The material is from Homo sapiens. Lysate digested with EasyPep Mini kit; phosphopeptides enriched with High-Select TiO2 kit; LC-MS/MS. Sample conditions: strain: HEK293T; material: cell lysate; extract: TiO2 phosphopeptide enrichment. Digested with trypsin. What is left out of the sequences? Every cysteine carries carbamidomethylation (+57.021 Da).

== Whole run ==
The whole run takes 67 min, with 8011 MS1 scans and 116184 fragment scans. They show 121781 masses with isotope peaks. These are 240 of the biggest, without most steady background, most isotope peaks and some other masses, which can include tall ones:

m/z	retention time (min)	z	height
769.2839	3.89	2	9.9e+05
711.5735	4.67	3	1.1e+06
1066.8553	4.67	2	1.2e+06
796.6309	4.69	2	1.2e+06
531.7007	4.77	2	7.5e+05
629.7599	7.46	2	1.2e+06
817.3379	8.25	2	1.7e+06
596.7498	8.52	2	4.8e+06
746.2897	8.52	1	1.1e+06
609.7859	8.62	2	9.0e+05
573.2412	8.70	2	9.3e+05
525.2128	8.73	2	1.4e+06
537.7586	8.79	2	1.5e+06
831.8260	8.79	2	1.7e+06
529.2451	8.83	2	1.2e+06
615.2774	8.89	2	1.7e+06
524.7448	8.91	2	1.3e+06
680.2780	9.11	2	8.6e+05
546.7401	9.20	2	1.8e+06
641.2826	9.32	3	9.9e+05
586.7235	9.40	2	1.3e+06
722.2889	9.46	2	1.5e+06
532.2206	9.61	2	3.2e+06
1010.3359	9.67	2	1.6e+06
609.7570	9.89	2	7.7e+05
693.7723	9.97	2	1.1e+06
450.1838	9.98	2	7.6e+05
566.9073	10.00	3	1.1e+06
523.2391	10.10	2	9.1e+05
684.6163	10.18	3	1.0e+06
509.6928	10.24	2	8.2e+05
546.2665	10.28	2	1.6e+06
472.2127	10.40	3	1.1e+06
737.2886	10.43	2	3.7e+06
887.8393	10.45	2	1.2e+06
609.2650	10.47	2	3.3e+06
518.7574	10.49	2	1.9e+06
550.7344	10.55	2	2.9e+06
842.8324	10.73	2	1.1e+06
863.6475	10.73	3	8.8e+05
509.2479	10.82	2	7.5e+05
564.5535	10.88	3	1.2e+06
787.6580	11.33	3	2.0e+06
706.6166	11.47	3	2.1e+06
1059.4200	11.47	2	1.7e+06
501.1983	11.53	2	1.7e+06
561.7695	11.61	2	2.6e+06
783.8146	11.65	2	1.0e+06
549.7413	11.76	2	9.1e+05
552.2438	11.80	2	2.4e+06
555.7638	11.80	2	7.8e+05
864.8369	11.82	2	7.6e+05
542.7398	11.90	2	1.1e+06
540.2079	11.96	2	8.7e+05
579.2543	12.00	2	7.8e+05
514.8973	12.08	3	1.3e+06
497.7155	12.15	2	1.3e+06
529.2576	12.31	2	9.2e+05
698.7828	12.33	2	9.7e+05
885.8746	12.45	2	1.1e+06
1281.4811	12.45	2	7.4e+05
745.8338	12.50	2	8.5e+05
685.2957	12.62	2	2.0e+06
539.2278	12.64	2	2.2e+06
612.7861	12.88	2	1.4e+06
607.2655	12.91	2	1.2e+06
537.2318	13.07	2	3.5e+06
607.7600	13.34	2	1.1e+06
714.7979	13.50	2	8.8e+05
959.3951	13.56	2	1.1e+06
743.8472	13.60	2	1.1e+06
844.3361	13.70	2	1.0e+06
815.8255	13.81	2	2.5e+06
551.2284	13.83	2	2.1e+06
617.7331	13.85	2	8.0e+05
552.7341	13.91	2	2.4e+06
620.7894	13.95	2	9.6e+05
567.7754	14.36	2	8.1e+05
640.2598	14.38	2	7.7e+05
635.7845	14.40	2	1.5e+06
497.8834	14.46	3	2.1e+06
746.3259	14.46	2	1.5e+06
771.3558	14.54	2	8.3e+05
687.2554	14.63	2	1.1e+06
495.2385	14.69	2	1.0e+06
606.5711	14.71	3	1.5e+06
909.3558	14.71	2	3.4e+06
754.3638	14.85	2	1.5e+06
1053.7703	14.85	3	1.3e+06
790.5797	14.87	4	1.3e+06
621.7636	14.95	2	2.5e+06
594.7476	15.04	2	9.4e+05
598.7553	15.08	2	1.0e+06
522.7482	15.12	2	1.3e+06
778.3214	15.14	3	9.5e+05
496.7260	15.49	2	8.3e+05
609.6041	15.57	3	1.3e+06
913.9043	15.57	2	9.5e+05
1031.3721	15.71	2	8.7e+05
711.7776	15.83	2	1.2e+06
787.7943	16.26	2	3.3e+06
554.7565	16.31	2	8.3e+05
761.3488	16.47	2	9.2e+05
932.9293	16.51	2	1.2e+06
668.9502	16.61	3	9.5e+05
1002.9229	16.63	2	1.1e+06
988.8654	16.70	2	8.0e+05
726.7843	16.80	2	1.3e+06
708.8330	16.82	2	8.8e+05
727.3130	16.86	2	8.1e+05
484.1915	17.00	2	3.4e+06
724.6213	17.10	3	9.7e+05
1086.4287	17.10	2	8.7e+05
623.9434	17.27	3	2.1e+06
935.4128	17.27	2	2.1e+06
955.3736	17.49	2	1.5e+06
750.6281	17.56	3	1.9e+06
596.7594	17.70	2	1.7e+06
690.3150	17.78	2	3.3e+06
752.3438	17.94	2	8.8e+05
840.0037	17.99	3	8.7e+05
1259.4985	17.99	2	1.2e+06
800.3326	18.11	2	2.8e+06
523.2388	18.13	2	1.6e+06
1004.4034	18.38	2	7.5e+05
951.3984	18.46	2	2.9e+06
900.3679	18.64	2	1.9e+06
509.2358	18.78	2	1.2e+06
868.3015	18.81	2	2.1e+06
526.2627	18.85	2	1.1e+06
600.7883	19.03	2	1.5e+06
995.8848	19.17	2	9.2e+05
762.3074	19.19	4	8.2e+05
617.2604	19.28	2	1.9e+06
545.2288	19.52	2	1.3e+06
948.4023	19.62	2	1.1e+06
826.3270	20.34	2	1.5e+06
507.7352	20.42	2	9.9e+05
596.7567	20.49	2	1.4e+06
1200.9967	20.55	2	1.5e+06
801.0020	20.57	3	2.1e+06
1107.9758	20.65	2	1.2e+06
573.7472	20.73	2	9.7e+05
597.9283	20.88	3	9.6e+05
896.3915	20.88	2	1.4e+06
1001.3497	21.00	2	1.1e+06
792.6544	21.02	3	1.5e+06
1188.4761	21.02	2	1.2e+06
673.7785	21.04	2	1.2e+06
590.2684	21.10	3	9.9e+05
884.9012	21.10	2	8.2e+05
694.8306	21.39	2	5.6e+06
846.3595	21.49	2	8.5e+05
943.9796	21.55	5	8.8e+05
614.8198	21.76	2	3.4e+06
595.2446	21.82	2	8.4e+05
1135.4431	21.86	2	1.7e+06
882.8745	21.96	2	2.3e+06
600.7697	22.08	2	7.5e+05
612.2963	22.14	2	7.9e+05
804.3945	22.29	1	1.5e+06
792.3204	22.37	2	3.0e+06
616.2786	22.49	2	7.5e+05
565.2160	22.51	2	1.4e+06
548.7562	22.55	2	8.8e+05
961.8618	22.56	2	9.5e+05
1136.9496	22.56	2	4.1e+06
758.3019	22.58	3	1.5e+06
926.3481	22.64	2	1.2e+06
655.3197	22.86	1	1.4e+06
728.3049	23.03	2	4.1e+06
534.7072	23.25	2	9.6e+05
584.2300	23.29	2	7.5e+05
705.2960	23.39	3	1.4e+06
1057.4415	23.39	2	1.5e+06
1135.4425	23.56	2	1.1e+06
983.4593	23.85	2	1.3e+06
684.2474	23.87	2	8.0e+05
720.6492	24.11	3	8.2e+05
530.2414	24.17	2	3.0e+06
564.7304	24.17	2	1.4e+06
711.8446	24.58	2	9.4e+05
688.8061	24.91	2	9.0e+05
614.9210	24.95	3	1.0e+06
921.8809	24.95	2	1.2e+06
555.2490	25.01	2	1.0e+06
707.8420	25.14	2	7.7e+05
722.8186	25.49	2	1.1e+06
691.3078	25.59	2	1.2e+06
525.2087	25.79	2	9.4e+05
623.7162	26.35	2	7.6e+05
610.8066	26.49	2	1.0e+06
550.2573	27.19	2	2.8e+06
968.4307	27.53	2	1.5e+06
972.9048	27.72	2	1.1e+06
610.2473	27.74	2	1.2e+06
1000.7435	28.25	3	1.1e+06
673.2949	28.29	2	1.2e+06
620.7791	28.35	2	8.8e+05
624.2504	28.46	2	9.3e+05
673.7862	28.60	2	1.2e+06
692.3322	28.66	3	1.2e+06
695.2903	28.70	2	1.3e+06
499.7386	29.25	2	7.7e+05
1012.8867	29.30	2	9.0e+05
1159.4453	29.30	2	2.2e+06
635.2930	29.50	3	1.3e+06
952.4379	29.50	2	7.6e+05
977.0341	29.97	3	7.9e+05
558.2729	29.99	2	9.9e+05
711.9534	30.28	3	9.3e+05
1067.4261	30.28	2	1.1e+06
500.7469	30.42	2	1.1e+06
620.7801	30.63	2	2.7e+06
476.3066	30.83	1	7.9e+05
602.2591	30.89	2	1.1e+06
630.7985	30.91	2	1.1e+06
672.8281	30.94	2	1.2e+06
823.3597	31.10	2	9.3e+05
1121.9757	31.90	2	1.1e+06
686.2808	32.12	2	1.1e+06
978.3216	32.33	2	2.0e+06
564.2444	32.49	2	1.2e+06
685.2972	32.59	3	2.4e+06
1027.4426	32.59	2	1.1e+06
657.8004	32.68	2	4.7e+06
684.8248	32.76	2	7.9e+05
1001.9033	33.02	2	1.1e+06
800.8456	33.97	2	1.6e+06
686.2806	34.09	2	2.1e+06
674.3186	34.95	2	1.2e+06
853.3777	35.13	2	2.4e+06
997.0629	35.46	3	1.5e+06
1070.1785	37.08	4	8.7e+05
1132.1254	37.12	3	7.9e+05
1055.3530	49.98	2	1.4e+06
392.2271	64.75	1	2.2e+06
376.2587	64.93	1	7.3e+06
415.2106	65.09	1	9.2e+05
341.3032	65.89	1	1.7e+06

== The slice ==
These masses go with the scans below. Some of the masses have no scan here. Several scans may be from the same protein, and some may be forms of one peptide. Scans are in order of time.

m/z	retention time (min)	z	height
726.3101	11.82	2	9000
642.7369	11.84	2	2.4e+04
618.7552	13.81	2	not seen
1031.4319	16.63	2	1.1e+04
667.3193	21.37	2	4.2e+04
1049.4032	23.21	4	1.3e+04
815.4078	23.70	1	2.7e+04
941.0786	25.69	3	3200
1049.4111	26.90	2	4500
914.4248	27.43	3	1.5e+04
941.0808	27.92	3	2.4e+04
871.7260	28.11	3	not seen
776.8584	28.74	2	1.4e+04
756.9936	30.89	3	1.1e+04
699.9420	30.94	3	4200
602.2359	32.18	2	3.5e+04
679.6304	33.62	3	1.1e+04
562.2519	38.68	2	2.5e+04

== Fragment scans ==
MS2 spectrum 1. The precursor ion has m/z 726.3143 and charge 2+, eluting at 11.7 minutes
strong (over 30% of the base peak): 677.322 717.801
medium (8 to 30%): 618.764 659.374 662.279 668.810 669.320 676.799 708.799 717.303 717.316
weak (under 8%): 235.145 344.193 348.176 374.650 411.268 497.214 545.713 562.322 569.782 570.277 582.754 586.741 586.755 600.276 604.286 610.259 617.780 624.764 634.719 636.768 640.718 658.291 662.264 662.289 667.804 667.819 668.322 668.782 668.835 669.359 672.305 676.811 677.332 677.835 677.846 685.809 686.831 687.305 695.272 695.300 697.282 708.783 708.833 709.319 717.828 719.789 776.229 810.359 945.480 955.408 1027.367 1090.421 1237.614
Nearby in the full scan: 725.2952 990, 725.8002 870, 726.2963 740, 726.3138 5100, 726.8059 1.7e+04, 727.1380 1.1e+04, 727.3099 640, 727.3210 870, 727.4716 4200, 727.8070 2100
Sequence: KIGS(+79.97)T(+79.97)ENISNTK (60%); or KIGS(+79.97)TENIS(+79.97)NTK (15%); or KIGST(+79.97)ENIS(+79.97)NTK (5%)
Source protein: E3 ubiquitin-protein ligase RBBP6 (RBBP6, Q7Z6E9)
Labelled peaks for the first candidate:
mz,ion
717.801,p-NH3++
677.322,p-H3PO4++
717.303,p-H2O++
344.193,y3-H2O+
662.264,y11++
562.322,y5+
545.713,b9++
1090.421,b9+

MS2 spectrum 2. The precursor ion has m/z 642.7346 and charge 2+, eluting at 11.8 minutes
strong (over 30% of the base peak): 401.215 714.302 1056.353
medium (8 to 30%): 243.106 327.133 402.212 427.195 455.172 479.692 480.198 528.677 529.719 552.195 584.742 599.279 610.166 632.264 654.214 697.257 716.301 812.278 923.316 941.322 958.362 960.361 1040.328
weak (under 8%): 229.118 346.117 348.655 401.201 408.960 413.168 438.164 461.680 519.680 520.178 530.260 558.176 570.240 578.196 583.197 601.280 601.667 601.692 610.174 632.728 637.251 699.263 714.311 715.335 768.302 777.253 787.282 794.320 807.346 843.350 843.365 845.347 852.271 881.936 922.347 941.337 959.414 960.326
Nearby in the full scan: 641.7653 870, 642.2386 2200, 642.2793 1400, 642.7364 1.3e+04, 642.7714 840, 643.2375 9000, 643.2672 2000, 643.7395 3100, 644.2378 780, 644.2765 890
Sequence: EVDEDS(+79.97)EPER (99%)
Source protein: Ubiquitin carboxyl-terminal hydrolase 39 (USP39, Q53GS9)
Labelled peaks:
mz,ion
1056.353,y8+
714.302,y6-H3PO4+
401.215,y3+
697.257,y5+
958.362,y8-H3PO4+
528.677,y8++
812.278,y6+
599.279,y5-H3PO4+
455.172,b4-H2O+
941.322,y7+
923.316,y7-H2O+
479.692,y8-H3PO4++
520.178,y8-H2O++ iso1
519.680,y8-H2O++
530.260,y4+
843.350,y7-H3PO4+
229.118,b2+

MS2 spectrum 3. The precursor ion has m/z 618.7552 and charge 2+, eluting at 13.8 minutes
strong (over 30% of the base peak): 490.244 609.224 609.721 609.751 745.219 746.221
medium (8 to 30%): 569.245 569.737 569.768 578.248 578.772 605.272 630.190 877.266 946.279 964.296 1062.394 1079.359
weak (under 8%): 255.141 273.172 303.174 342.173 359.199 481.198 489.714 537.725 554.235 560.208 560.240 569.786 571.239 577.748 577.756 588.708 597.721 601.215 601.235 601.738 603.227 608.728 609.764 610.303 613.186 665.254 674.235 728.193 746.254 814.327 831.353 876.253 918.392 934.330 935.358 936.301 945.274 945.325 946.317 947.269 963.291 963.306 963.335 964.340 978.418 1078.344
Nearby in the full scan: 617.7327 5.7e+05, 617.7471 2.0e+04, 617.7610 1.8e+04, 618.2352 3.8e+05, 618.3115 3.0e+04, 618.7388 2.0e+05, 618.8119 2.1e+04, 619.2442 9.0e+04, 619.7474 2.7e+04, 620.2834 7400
Sequence: EEFY(+79.97)REQR (99%)
Source protein: E3 ubiquitin-protein ligase RBBP6 (RBBP6, Q7Z6E9)
Labelled peaks:
mz,ion
609.751,p-H2O++
569.768,p-H3PO4++
1062.394,b7+
489.714,y6++
934.330,b6+
831.353,y5+
554.235,y7++
978.418,y6+
814.327,y5-NH3+
303.174,y2+
481.198,y6-NH3++

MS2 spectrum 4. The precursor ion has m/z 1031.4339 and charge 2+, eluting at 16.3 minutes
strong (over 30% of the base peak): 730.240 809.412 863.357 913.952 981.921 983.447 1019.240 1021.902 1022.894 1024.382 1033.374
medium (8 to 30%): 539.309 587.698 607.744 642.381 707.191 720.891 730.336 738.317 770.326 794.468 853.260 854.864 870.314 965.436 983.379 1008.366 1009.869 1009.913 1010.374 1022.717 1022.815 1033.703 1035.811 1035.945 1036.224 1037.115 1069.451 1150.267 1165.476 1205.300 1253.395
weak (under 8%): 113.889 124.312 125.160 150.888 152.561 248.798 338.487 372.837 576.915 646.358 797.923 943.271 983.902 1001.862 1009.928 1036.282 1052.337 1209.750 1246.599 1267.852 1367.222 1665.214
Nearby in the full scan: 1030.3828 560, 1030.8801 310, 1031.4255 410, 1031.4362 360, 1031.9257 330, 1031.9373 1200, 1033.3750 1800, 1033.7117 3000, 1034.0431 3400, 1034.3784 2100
Sequence: no confident match

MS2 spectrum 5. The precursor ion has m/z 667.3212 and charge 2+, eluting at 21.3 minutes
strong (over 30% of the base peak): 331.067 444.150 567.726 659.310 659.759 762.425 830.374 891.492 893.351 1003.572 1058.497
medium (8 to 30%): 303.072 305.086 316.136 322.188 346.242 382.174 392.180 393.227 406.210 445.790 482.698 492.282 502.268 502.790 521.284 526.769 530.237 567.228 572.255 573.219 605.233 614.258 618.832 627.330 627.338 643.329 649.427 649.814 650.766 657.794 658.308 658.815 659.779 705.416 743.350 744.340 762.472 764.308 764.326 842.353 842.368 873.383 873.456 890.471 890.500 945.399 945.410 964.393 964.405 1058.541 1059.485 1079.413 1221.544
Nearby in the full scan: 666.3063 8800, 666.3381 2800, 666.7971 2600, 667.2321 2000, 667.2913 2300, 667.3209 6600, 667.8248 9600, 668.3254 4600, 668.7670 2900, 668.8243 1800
Sequence: SY(+79.97)IQGGRPFTK (98%)
Source protein: Protein Wiz (WIZ, O95785)
Labelled peaks:
mz,ion
762.425,y7+
331.067,b2+
1003.572,y9+
444.150,b3+
842.353,b7+
658.815,p-NH3++
873.456,y8-NH3+
303.072,a2+
492.282,y4+
705.416,y6+
658.308,p-H2O++
890.471,y8+

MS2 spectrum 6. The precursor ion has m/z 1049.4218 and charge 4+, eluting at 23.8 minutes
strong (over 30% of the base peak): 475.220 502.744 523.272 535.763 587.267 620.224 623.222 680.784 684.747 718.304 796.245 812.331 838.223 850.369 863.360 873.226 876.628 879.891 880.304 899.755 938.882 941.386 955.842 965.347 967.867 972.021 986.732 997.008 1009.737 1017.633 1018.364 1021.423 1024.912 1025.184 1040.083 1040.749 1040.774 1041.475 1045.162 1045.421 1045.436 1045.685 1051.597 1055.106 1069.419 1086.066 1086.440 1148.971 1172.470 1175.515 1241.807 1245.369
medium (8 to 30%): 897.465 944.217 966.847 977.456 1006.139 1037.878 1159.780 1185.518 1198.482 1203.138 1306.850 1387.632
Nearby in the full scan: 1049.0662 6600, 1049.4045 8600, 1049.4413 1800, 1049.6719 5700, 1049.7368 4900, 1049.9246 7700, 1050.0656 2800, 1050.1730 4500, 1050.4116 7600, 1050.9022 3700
Sequence: unassigned

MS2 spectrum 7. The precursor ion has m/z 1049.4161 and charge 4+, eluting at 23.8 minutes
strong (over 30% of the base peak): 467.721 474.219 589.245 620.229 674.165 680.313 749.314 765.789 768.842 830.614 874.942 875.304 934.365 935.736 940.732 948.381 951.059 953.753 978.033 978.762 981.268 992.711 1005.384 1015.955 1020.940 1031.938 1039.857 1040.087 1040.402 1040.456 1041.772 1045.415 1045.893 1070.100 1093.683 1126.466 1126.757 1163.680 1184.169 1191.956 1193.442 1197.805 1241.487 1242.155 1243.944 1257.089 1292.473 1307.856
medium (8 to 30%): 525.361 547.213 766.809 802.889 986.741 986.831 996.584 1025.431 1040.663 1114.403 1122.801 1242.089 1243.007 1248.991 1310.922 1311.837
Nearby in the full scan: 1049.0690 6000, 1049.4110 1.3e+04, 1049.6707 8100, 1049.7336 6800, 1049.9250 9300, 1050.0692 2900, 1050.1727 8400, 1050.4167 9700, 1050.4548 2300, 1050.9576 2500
Sequence: unidentified

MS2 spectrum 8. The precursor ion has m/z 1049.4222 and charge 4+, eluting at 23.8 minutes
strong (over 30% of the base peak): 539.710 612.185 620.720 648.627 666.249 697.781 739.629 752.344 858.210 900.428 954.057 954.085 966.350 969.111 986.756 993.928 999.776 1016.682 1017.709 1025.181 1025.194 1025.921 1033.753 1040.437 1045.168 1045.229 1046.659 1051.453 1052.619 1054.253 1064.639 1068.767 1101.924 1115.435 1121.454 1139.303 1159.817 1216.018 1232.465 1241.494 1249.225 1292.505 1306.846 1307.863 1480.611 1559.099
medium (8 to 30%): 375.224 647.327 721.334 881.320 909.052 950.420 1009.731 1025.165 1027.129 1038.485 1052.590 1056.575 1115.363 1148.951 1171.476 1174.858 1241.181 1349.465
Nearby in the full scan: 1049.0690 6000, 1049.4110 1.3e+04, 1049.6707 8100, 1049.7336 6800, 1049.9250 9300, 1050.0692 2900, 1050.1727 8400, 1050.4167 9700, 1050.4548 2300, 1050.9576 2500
Sequence: YNTEGRVS(+79.97)PSPSQESLSSSKSDTDTGVCS(+79.97)GTDEDPDDK (15%); or YNTEGRVS(+79.97)PSPSQESLSSSKSDTDTGVCSGT(+79.97)DEDPDDK (5%); or YNTEGRVSPS(+79.97)PSQESLSSSKSDTDTGVCS(+79.97)GTDEDPDDK (5%)
Source protein: WD repeat-containing protein 44 (WDR44, Q5JSH3), if the peptide is right
Labelled peaks for the first candidate:
mz,ion
1045.168,p-NH3++++
1068.767,b29+++
1159.817,b32+++
1121.454,b31+++
993.928,b18++
950.420,b17++
1171.476,b10+
721.334,b6+

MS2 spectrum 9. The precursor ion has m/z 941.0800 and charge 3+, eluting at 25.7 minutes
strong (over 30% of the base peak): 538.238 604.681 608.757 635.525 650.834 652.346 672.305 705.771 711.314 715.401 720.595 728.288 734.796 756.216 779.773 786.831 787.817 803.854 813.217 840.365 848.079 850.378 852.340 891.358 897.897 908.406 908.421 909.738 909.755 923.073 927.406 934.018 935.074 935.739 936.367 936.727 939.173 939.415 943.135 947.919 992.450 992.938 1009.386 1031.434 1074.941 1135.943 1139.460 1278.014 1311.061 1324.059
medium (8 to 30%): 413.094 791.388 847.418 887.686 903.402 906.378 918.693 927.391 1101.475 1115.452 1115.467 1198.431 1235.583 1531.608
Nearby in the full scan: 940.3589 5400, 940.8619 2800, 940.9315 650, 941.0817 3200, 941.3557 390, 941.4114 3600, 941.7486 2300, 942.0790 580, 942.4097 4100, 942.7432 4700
Sequence: KVTGTEGSSSTLVDY(+79.97)TSTSSTGGS(+79.97)PVR (25%); or KVTGTEGSSSTLVDYT(+79.97)STSSTGGS(+79.97)PVR (15%); or KVTGTEGSSS(+79.97)TLVDYTSTSSTGGS(+79.97)PVR (10%); or KVTGTEGSSST(+79.97)LVDYTSTSSTGGS(+79.97)PVR (5%)
Source protein: E3 ubiquitin-protein ligase RBBP6 (RBBP6, Q7Z6E9), if the peptide is right
Labelled peaks for the first candidate:
mz,ion
908.421,p-H3PO4+++
935.074,p-H2O+++
538.238,y4+
939.415,b18-NH3++
840.365,y8+
1031.434,y19++
1074.941,y20++
1324.059,b26++
947.919,b18++
608.757,y12++
847.418,b9+
927.391,y9+
1115.467,y11+

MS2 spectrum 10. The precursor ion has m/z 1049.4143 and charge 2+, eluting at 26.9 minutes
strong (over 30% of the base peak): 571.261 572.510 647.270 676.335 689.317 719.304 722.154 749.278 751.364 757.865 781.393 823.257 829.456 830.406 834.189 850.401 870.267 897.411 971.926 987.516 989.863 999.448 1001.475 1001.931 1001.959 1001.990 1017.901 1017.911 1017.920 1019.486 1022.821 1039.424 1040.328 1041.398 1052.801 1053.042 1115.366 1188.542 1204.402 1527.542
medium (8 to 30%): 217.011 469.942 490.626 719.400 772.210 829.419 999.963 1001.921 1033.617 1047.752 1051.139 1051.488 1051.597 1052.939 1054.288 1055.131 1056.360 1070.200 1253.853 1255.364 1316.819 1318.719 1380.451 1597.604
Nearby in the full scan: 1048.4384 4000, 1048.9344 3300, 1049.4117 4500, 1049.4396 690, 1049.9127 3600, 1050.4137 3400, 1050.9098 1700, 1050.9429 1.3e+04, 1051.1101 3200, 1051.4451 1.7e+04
Sequence: AMMSQS(+79.97)GHEYDPINYM(+15.99)K (30%); or AMMS(+79.97)QSGHEYDPINYM(+15.99)K (30%)
Source protein: E3 ubiquitin-protein ligase RBBP6 (RBBP6, Q7Z6E9), if the peptide is right
Labelled peaks for the first candidate:
mz,ion
1188.542,y9+
781.393,y6+
571.261,y4+
1527.542,b13+

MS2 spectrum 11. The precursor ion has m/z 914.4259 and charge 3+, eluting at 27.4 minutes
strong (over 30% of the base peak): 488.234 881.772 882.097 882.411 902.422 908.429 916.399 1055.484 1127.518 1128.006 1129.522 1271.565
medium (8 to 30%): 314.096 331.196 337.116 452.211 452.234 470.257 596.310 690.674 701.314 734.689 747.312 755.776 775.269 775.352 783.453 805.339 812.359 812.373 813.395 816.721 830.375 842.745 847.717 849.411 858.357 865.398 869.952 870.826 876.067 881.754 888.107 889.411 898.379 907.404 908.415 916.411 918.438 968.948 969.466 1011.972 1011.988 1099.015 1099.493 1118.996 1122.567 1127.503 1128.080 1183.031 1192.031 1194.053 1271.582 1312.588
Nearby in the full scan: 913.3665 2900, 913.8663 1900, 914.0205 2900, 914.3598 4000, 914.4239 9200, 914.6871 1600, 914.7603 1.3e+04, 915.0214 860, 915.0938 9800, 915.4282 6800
Sequence: VTGTEGSSSTLVDYTSTSSTGGS(+79.97)PVRK (50%); or VTGTEGSSSTLVDY(+79.97)TSTSSTGGSPVRK (25%); or VTGTEGSSSTLVDYTSTSST(+79.97)GGSPVRK (5%)
Source protein: E3 ubiquitin-protein ligase RBBP6 (RBBP6, Q7Z6E9)
Labelled peaks for the first candidate:
mz,ion
1127.518,y22++
488.234,b5+
1055.484,y10+
1011.972,y19++
881.754,p-H3PO4+++
1183.031,y23-H2O++
1192.031,y23++
701.314,b8-H2O+
908.415,p-H2O+++
907.404,b10+
847.717,y25+++
1118.996,y22-NH3++
1312.588,y26-H2O++
783.453,y8-H3PO4+
1099.015,y21++

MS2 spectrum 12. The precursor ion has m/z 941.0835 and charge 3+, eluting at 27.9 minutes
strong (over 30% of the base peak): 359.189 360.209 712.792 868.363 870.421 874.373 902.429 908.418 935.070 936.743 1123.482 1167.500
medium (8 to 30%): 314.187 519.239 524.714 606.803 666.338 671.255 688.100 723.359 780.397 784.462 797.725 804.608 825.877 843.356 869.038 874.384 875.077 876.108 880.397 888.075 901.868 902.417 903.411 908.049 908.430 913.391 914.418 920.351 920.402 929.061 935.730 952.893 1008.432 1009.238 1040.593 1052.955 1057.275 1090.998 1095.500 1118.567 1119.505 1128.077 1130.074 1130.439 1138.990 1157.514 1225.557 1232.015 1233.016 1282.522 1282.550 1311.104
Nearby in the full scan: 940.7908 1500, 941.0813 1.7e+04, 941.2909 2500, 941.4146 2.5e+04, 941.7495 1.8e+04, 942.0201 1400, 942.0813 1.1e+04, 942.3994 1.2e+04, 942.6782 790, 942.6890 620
Sequence: VTGTEGSSSTLVDYTSTSS(+79.97)TGGS(+79.97)PVRK (35%); or VTGTEGSSSTLVDYTSTS(+79.97)STGGS(+79.97)PVRK (20%); or VTGTEGSSSTLVDYTSTSST(+79.97)GGS(+79.97)PVRK (10%); or VTGTEGSSSTLVDYTS(+79.97)TSSTGGS(+79.97)PVRK (5%)
Source protein: E3 ubiquitin-protein ligase RBBP6 (RBBP6, Q7Z6E9), if the peptide is right
Labelled peaks for the first candidate:
mz,ion
908.418,p-H3PO4+++
359.189,b4+
935.070,p-H2O+++
874.373,y25+++
1167.500,y22++
712.792,y13++
1282.550,y24++
524.714,y9++
908.049,y26+++
519.239,y10-H3PO4++
1232.015,y23++
1225.557,y12-H3PO4+
666.338,y5+
1138.990,y21++
1008.432,y18++
723.359,y6+

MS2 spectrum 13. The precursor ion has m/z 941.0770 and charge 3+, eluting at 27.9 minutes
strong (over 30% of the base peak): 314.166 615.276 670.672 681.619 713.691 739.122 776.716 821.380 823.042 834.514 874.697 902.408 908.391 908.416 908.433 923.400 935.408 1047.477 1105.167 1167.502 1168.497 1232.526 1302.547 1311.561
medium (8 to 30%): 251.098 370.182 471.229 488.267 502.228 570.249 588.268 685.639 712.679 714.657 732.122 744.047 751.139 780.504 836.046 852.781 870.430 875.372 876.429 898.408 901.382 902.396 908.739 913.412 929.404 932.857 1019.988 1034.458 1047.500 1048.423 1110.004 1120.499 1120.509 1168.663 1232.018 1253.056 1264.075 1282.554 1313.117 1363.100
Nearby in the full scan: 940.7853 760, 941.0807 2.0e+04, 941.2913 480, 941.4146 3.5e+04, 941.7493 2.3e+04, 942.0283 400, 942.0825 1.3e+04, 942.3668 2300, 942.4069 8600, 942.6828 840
Sequence: VTGTEGSSSTLVDYTSTSS(+79.97)TGGS(+79.97)PVRK (10%); or VTGTEGSSSTLVDY(+79.97)TSTSSTGGS(+79.97)PVRK (10%); or VTGTEGSSSTLVDYTSTSST(+79.97)GGS(+79.97)PVRK (5%)
Source protein: E3 ubiquitin-protein ligase RBBP6 (RBBP6, Q7Z6E9), if the peptide is right
Labelled peaks for the first candidate:
mz,ion
935.408,p-NH3+++
1302.547,y25-NH3++
908.416,p-H3PO4+++
1232.526,y23++ iso1
1167.502,y22++
1232.018,y23++
901.382,y16++
1048.423,y9+
1282.554,y24++

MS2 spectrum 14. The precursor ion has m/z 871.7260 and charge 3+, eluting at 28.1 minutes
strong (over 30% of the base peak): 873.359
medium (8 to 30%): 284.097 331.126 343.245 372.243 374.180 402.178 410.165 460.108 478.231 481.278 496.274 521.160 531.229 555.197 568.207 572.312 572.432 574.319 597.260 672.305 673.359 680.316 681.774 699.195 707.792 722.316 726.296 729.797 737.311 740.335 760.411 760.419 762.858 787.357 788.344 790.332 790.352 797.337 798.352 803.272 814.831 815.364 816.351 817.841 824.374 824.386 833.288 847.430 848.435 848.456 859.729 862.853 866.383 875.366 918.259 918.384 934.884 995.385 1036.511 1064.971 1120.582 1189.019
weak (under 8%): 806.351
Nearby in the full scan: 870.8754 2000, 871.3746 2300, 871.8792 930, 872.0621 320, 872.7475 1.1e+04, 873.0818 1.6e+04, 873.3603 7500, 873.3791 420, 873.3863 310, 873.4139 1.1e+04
Sequence: VTGTEGSSSTLVDY(+79.97)TSTSSTGGSPVR (50%)
Source protein: E3 ubiquitin-protein ligase RBBP6 (RBBP6, Q7Z6E9), if the peptide is right
Labelled peaks:
mz,ion
847.430,y9+
572.312,y6+
797.337,y15++
681.774,y13-NH3++
673.359,y7+
788.344,b9-H2O+
806.351,b9+

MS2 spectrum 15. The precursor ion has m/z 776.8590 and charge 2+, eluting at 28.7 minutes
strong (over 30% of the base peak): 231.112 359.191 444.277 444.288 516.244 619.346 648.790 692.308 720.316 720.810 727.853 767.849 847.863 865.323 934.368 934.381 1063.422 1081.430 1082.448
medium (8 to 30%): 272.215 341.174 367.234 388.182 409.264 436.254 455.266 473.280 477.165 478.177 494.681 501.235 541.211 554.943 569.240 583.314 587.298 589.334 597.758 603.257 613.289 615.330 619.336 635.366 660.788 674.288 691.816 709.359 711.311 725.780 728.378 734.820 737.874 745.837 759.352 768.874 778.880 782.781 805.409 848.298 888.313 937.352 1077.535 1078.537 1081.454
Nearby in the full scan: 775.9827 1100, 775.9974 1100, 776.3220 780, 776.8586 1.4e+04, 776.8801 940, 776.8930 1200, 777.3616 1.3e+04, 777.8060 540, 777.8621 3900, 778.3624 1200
Sequence: IGSTIFGERDY(+79.97)SK (98%)
Source protein: Pyridoxal phosphate homeostasis protein (PLPBP, O94903)
Labelled peaks:
mz,ion
767.849,p-H2O++
720.316,y12++
934.368,y7+
1081.430,y8+
727.853,p-H3PO4++
619.346,b6+
359.191,b4+
1063.422,y8-H2O+
711.311,y12-H2O++
541.211,y8++
691.816,y11++
477.165,y3+
597.758,y9++
805.409,b8+

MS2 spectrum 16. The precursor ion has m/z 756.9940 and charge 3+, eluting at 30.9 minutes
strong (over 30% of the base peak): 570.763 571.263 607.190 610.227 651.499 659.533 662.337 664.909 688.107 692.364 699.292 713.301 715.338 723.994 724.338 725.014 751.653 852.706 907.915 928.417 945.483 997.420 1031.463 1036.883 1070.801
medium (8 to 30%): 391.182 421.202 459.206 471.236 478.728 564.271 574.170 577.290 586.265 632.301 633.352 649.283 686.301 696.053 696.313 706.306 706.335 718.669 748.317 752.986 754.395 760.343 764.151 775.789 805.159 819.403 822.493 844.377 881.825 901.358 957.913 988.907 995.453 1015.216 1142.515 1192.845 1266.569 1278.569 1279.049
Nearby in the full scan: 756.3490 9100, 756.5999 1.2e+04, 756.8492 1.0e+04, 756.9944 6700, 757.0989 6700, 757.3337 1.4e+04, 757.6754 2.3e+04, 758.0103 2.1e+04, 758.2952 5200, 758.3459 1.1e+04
Sequence: RAEDKDEGIGS(+79.97)PDIWEDEK (90%)
Source protein: Transcription factor AP-4 (TFAP4, Q01664)
Labelled peaks:
mz,ion
724.338,p-H3PO4+++
571.263,b11-H3PO4++ iso1
907.915,y16-H3PO4++
713.301,y12++
997.420,b17++
1031.463,y8+
570.763,b11-H3PO4++
715.338,b6+
988.907,b17-NH3++
459.206,y7-NH3++
391.182,y3+
819.403,y6+
706.306,y5+
844.377,b7+

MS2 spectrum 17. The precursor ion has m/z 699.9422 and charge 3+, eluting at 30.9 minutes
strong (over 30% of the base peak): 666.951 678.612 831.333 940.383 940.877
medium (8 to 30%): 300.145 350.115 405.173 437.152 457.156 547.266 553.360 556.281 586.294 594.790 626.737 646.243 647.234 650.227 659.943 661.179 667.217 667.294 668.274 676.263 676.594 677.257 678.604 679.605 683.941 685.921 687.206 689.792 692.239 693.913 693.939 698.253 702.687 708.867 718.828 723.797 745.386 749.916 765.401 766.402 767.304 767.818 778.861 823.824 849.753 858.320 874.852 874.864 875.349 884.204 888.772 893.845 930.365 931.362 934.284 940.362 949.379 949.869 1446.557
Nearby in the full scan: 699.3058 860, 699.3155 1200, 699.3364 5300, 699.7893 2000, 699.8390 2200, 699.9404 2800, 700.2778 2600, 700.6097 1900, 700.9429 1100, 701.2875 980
Sequence: AM(+15.99)MSQSGHEY(+79.97)DPINYMK (60%); or AMM(+15.99)SQSGHEY(+79.97)DPINYMK (30%)
Source protein: E3 ubiquitin-protein ligase RBBP6 (RBBP6, Q7Z6E9)
Labelled peaks for the first candidate:
mz,ion
940.877,y15++ iso1
940.383,y15++
831.333,y13++
678.612,p-CH4SO+++
676.594,y16+++ iso1
875.349,y14++ iso1
723.797,y11++
931.362,y15-H2O++
350.115,b3+
693.939,p-H2O+++
667.217,b11++
676.263,y16+++
667.294,p-H3PO4+++
692.239,b7-NH3+
437.152,b4+
1446.557,y11+
874.852,y14++
767.304,y12++
765.401,y6+

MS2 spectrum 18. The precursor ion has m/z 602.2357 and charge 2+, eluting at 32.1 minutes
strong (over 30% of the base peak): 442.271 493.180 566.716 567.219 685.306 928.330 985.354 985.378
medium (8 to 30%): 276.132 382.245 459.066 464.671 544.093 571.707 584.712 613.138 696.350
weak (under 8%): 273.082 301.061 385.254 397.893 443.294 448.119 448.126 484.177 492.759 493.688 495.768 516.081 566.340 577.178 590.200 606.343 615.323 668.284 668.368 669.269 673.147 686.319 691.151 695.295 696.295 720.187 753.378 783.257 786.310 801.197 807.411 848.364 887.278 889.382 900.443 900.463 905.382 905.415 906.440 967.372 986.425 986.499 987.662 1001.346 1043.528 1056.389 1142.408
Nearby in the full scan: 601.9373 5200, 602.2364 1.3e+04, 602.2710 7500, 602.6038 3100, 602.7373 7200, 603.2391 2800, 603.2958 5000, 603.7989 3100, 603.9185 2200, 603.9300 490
Sequence: AFGY(+79.97)Y(+79.97)GPLR (99%)
Source protein: Serine/arginine-rich splicing factor 3 (SRSF3, P84103)
Labelled peaks:
mz,ion
985.354,y7+
493.180,y7++
566.716,y8++
442.271,y4+
685.306,y5+
928.330,y6+
464.671,y6++
276.132,b3+
801.197,b6-H2O+
385.254,y3+
668.284,y5-NH3+
691.151,internal FGY(+79.97)Y(+79.97)
448.126,internal FGY(+79.97)

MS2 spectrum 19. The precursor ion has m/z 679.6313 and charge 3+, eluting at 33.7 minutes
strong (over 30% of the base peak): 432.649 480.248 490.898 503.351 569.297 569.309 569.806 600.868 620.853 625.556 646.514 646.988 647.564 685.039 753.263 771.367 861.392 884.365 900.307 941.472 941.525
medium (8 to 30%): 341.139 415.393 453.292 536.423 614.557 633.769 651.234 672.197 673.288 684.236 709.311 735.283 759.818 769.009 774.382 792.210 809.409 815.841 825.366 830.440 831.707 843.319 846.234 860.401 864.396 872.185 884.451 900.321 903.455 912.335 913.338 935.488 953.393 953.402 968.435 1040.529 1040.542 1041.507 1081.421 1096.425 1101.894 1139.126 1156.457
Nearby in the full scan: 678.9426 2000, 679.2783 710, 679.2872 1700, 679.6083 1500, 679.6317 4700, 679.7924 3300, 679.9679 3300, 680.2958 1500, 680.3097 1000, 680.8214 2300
Sequence: RSDS(+79.97)ASSEPVGIYQGFEK (40%); or RSDSAS(+79.97)SEPVGIYQGFEK (25%); or RS(+79.97)DSASSEPVGIYQGFEK (20%)
Source protein: Protein kinase C delta type (PRKCD, Q05655)
Labelled peaks for the first candidate:
mz,ion
569.297,y10++
941.472,y8+
771.367,y6+
480.248,y4+
753.263,b7-H2O+
900.307,b8+
884.451,y7+
633.769,b12++
673.288,b7-H3PO4+
684.236,b6+
1040.542,y9+
1096.425,b10+

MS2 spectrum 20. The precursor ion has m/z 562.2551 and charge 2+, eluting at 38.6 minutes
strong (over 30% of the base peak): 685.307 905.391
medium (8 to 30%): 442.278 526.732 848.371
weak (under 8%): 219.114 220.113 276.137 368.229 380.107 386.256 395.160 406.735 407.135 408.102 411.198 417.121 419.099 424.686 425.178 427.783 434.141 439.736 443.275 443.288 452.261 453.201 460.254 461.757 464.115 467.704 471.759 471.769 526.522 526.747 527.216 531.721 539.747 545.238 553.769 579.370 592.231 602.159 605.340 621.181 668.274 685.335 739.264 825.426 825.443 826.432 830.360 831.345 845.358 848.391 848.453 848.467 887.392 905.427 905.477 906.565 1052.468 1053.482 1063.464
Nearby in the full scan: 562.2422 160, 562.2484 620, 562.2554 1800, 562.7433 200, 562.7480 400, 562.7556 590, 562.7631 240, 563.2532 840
Relative to scan 18, this peptide measures about 79.96 Da lighter. The peaks in common include that scan's b3+, y4+ and y5+. Shifted by that mass, divided by the ion's charge: that scan's y6+ to 848.371, y6++ to 424.686, y7+ to 905.391, y7++ to 453.201, y8++ to 526.732.
Sequence: AFGYY(+79.97)GPLR (98%)
Source protein: Serine/arginine-rich splicing factor 3 (SRSF3, P84103)
Labelled peaks:
mz,ion
905.391,y7+
685.307,y5+
526.732,y8++
848.371,y6+
442.278,y4+
453.201,y7++
424.686,y6++
368.229,y3-NH3+
276.137,b3+
219.114,b2+
1052.468,y8+
668.274,y5-NH3+
831.345,y6-NH3+

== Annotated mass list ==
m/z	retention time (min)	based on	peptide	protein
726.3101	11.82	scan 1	KIGS(+79.97)T(+79.97)ENISNTK (site uncertain)	RBBP6
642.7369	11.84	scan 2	EVDEDS(+79.97)EPER	USP39
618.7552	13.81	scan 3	EEFY(+79.97)REQR	RBBP6
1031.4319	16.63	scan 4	unknown	-
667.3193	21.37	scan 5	SY(+79.97)IQGGRPFTK	WIZ
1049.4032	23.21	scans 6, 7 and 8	YNTEGRVS(+79.97)PSPSQESLSSSKSDTDTGVCS(+79.97)GTDEDPDDK (only a guess)	WDR44, if the peptide is right
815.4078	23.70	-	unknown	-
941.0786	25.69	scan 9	KVTGTEGSSSTLVDY(+79.97)TSTSSTGGS(+79.97)PVR (only a guess)	RBBP6, if the peptide is right
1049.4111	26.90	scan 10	AMMSQS(+79.97)GHEYDPINYM(+15.99)K (only a guess)	RBBP6, if the peptide is right
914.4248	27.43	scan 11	VTGTEGSSSTLVDYTSTSSTGGS(+79.97)PVRK (site uncertain)	RBBP6
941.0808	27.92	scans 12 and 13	VTGTEGSSSTLVDYTSTSS(+79.97)TGGS(+79.97)PVRK (only a guess)	RBBP6, if the peptide is right
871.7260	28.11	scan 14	VTGTEGSSSTLVDY(+79.97)TSTSSTGGSPVR (uncertain)	RBBP6, if the peptide is right
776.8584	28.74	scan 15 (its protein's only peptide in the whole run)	IGSTIFGERDY(+79.97)SK	PLPBP (rests on one peptide)
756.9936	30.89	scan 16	RAEDKDEGIGS(+79.97)PDIWEDEK	TFAP4
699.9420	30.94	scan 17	AM(+15.99)MSQSGHEY(+79.97)DPINYMK (site uncertain)	RBBP6
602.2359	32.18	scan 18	AFGY(+79.97)Y(+79.97)GPLR	SRSF3
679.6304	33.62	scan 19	RSDS(+79.97)ASSEPVGIYQGFEK (site uncertain)	PRKCD
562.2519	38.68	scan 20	AFGYY(+79.97)GPLR	SRSF3

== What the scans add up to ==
- Scans 1, 3, 11 and 17: 4 peptides of E3 ubiquitin-protein ligase RBBP6 (RBBP6, Q7Z6E9). These scans cover residues 133-149, 639-646, 1218-1229 and 1255-1281 of its 1792 residues. Scans 9, 10, 12, 13 and 14 may belong here too.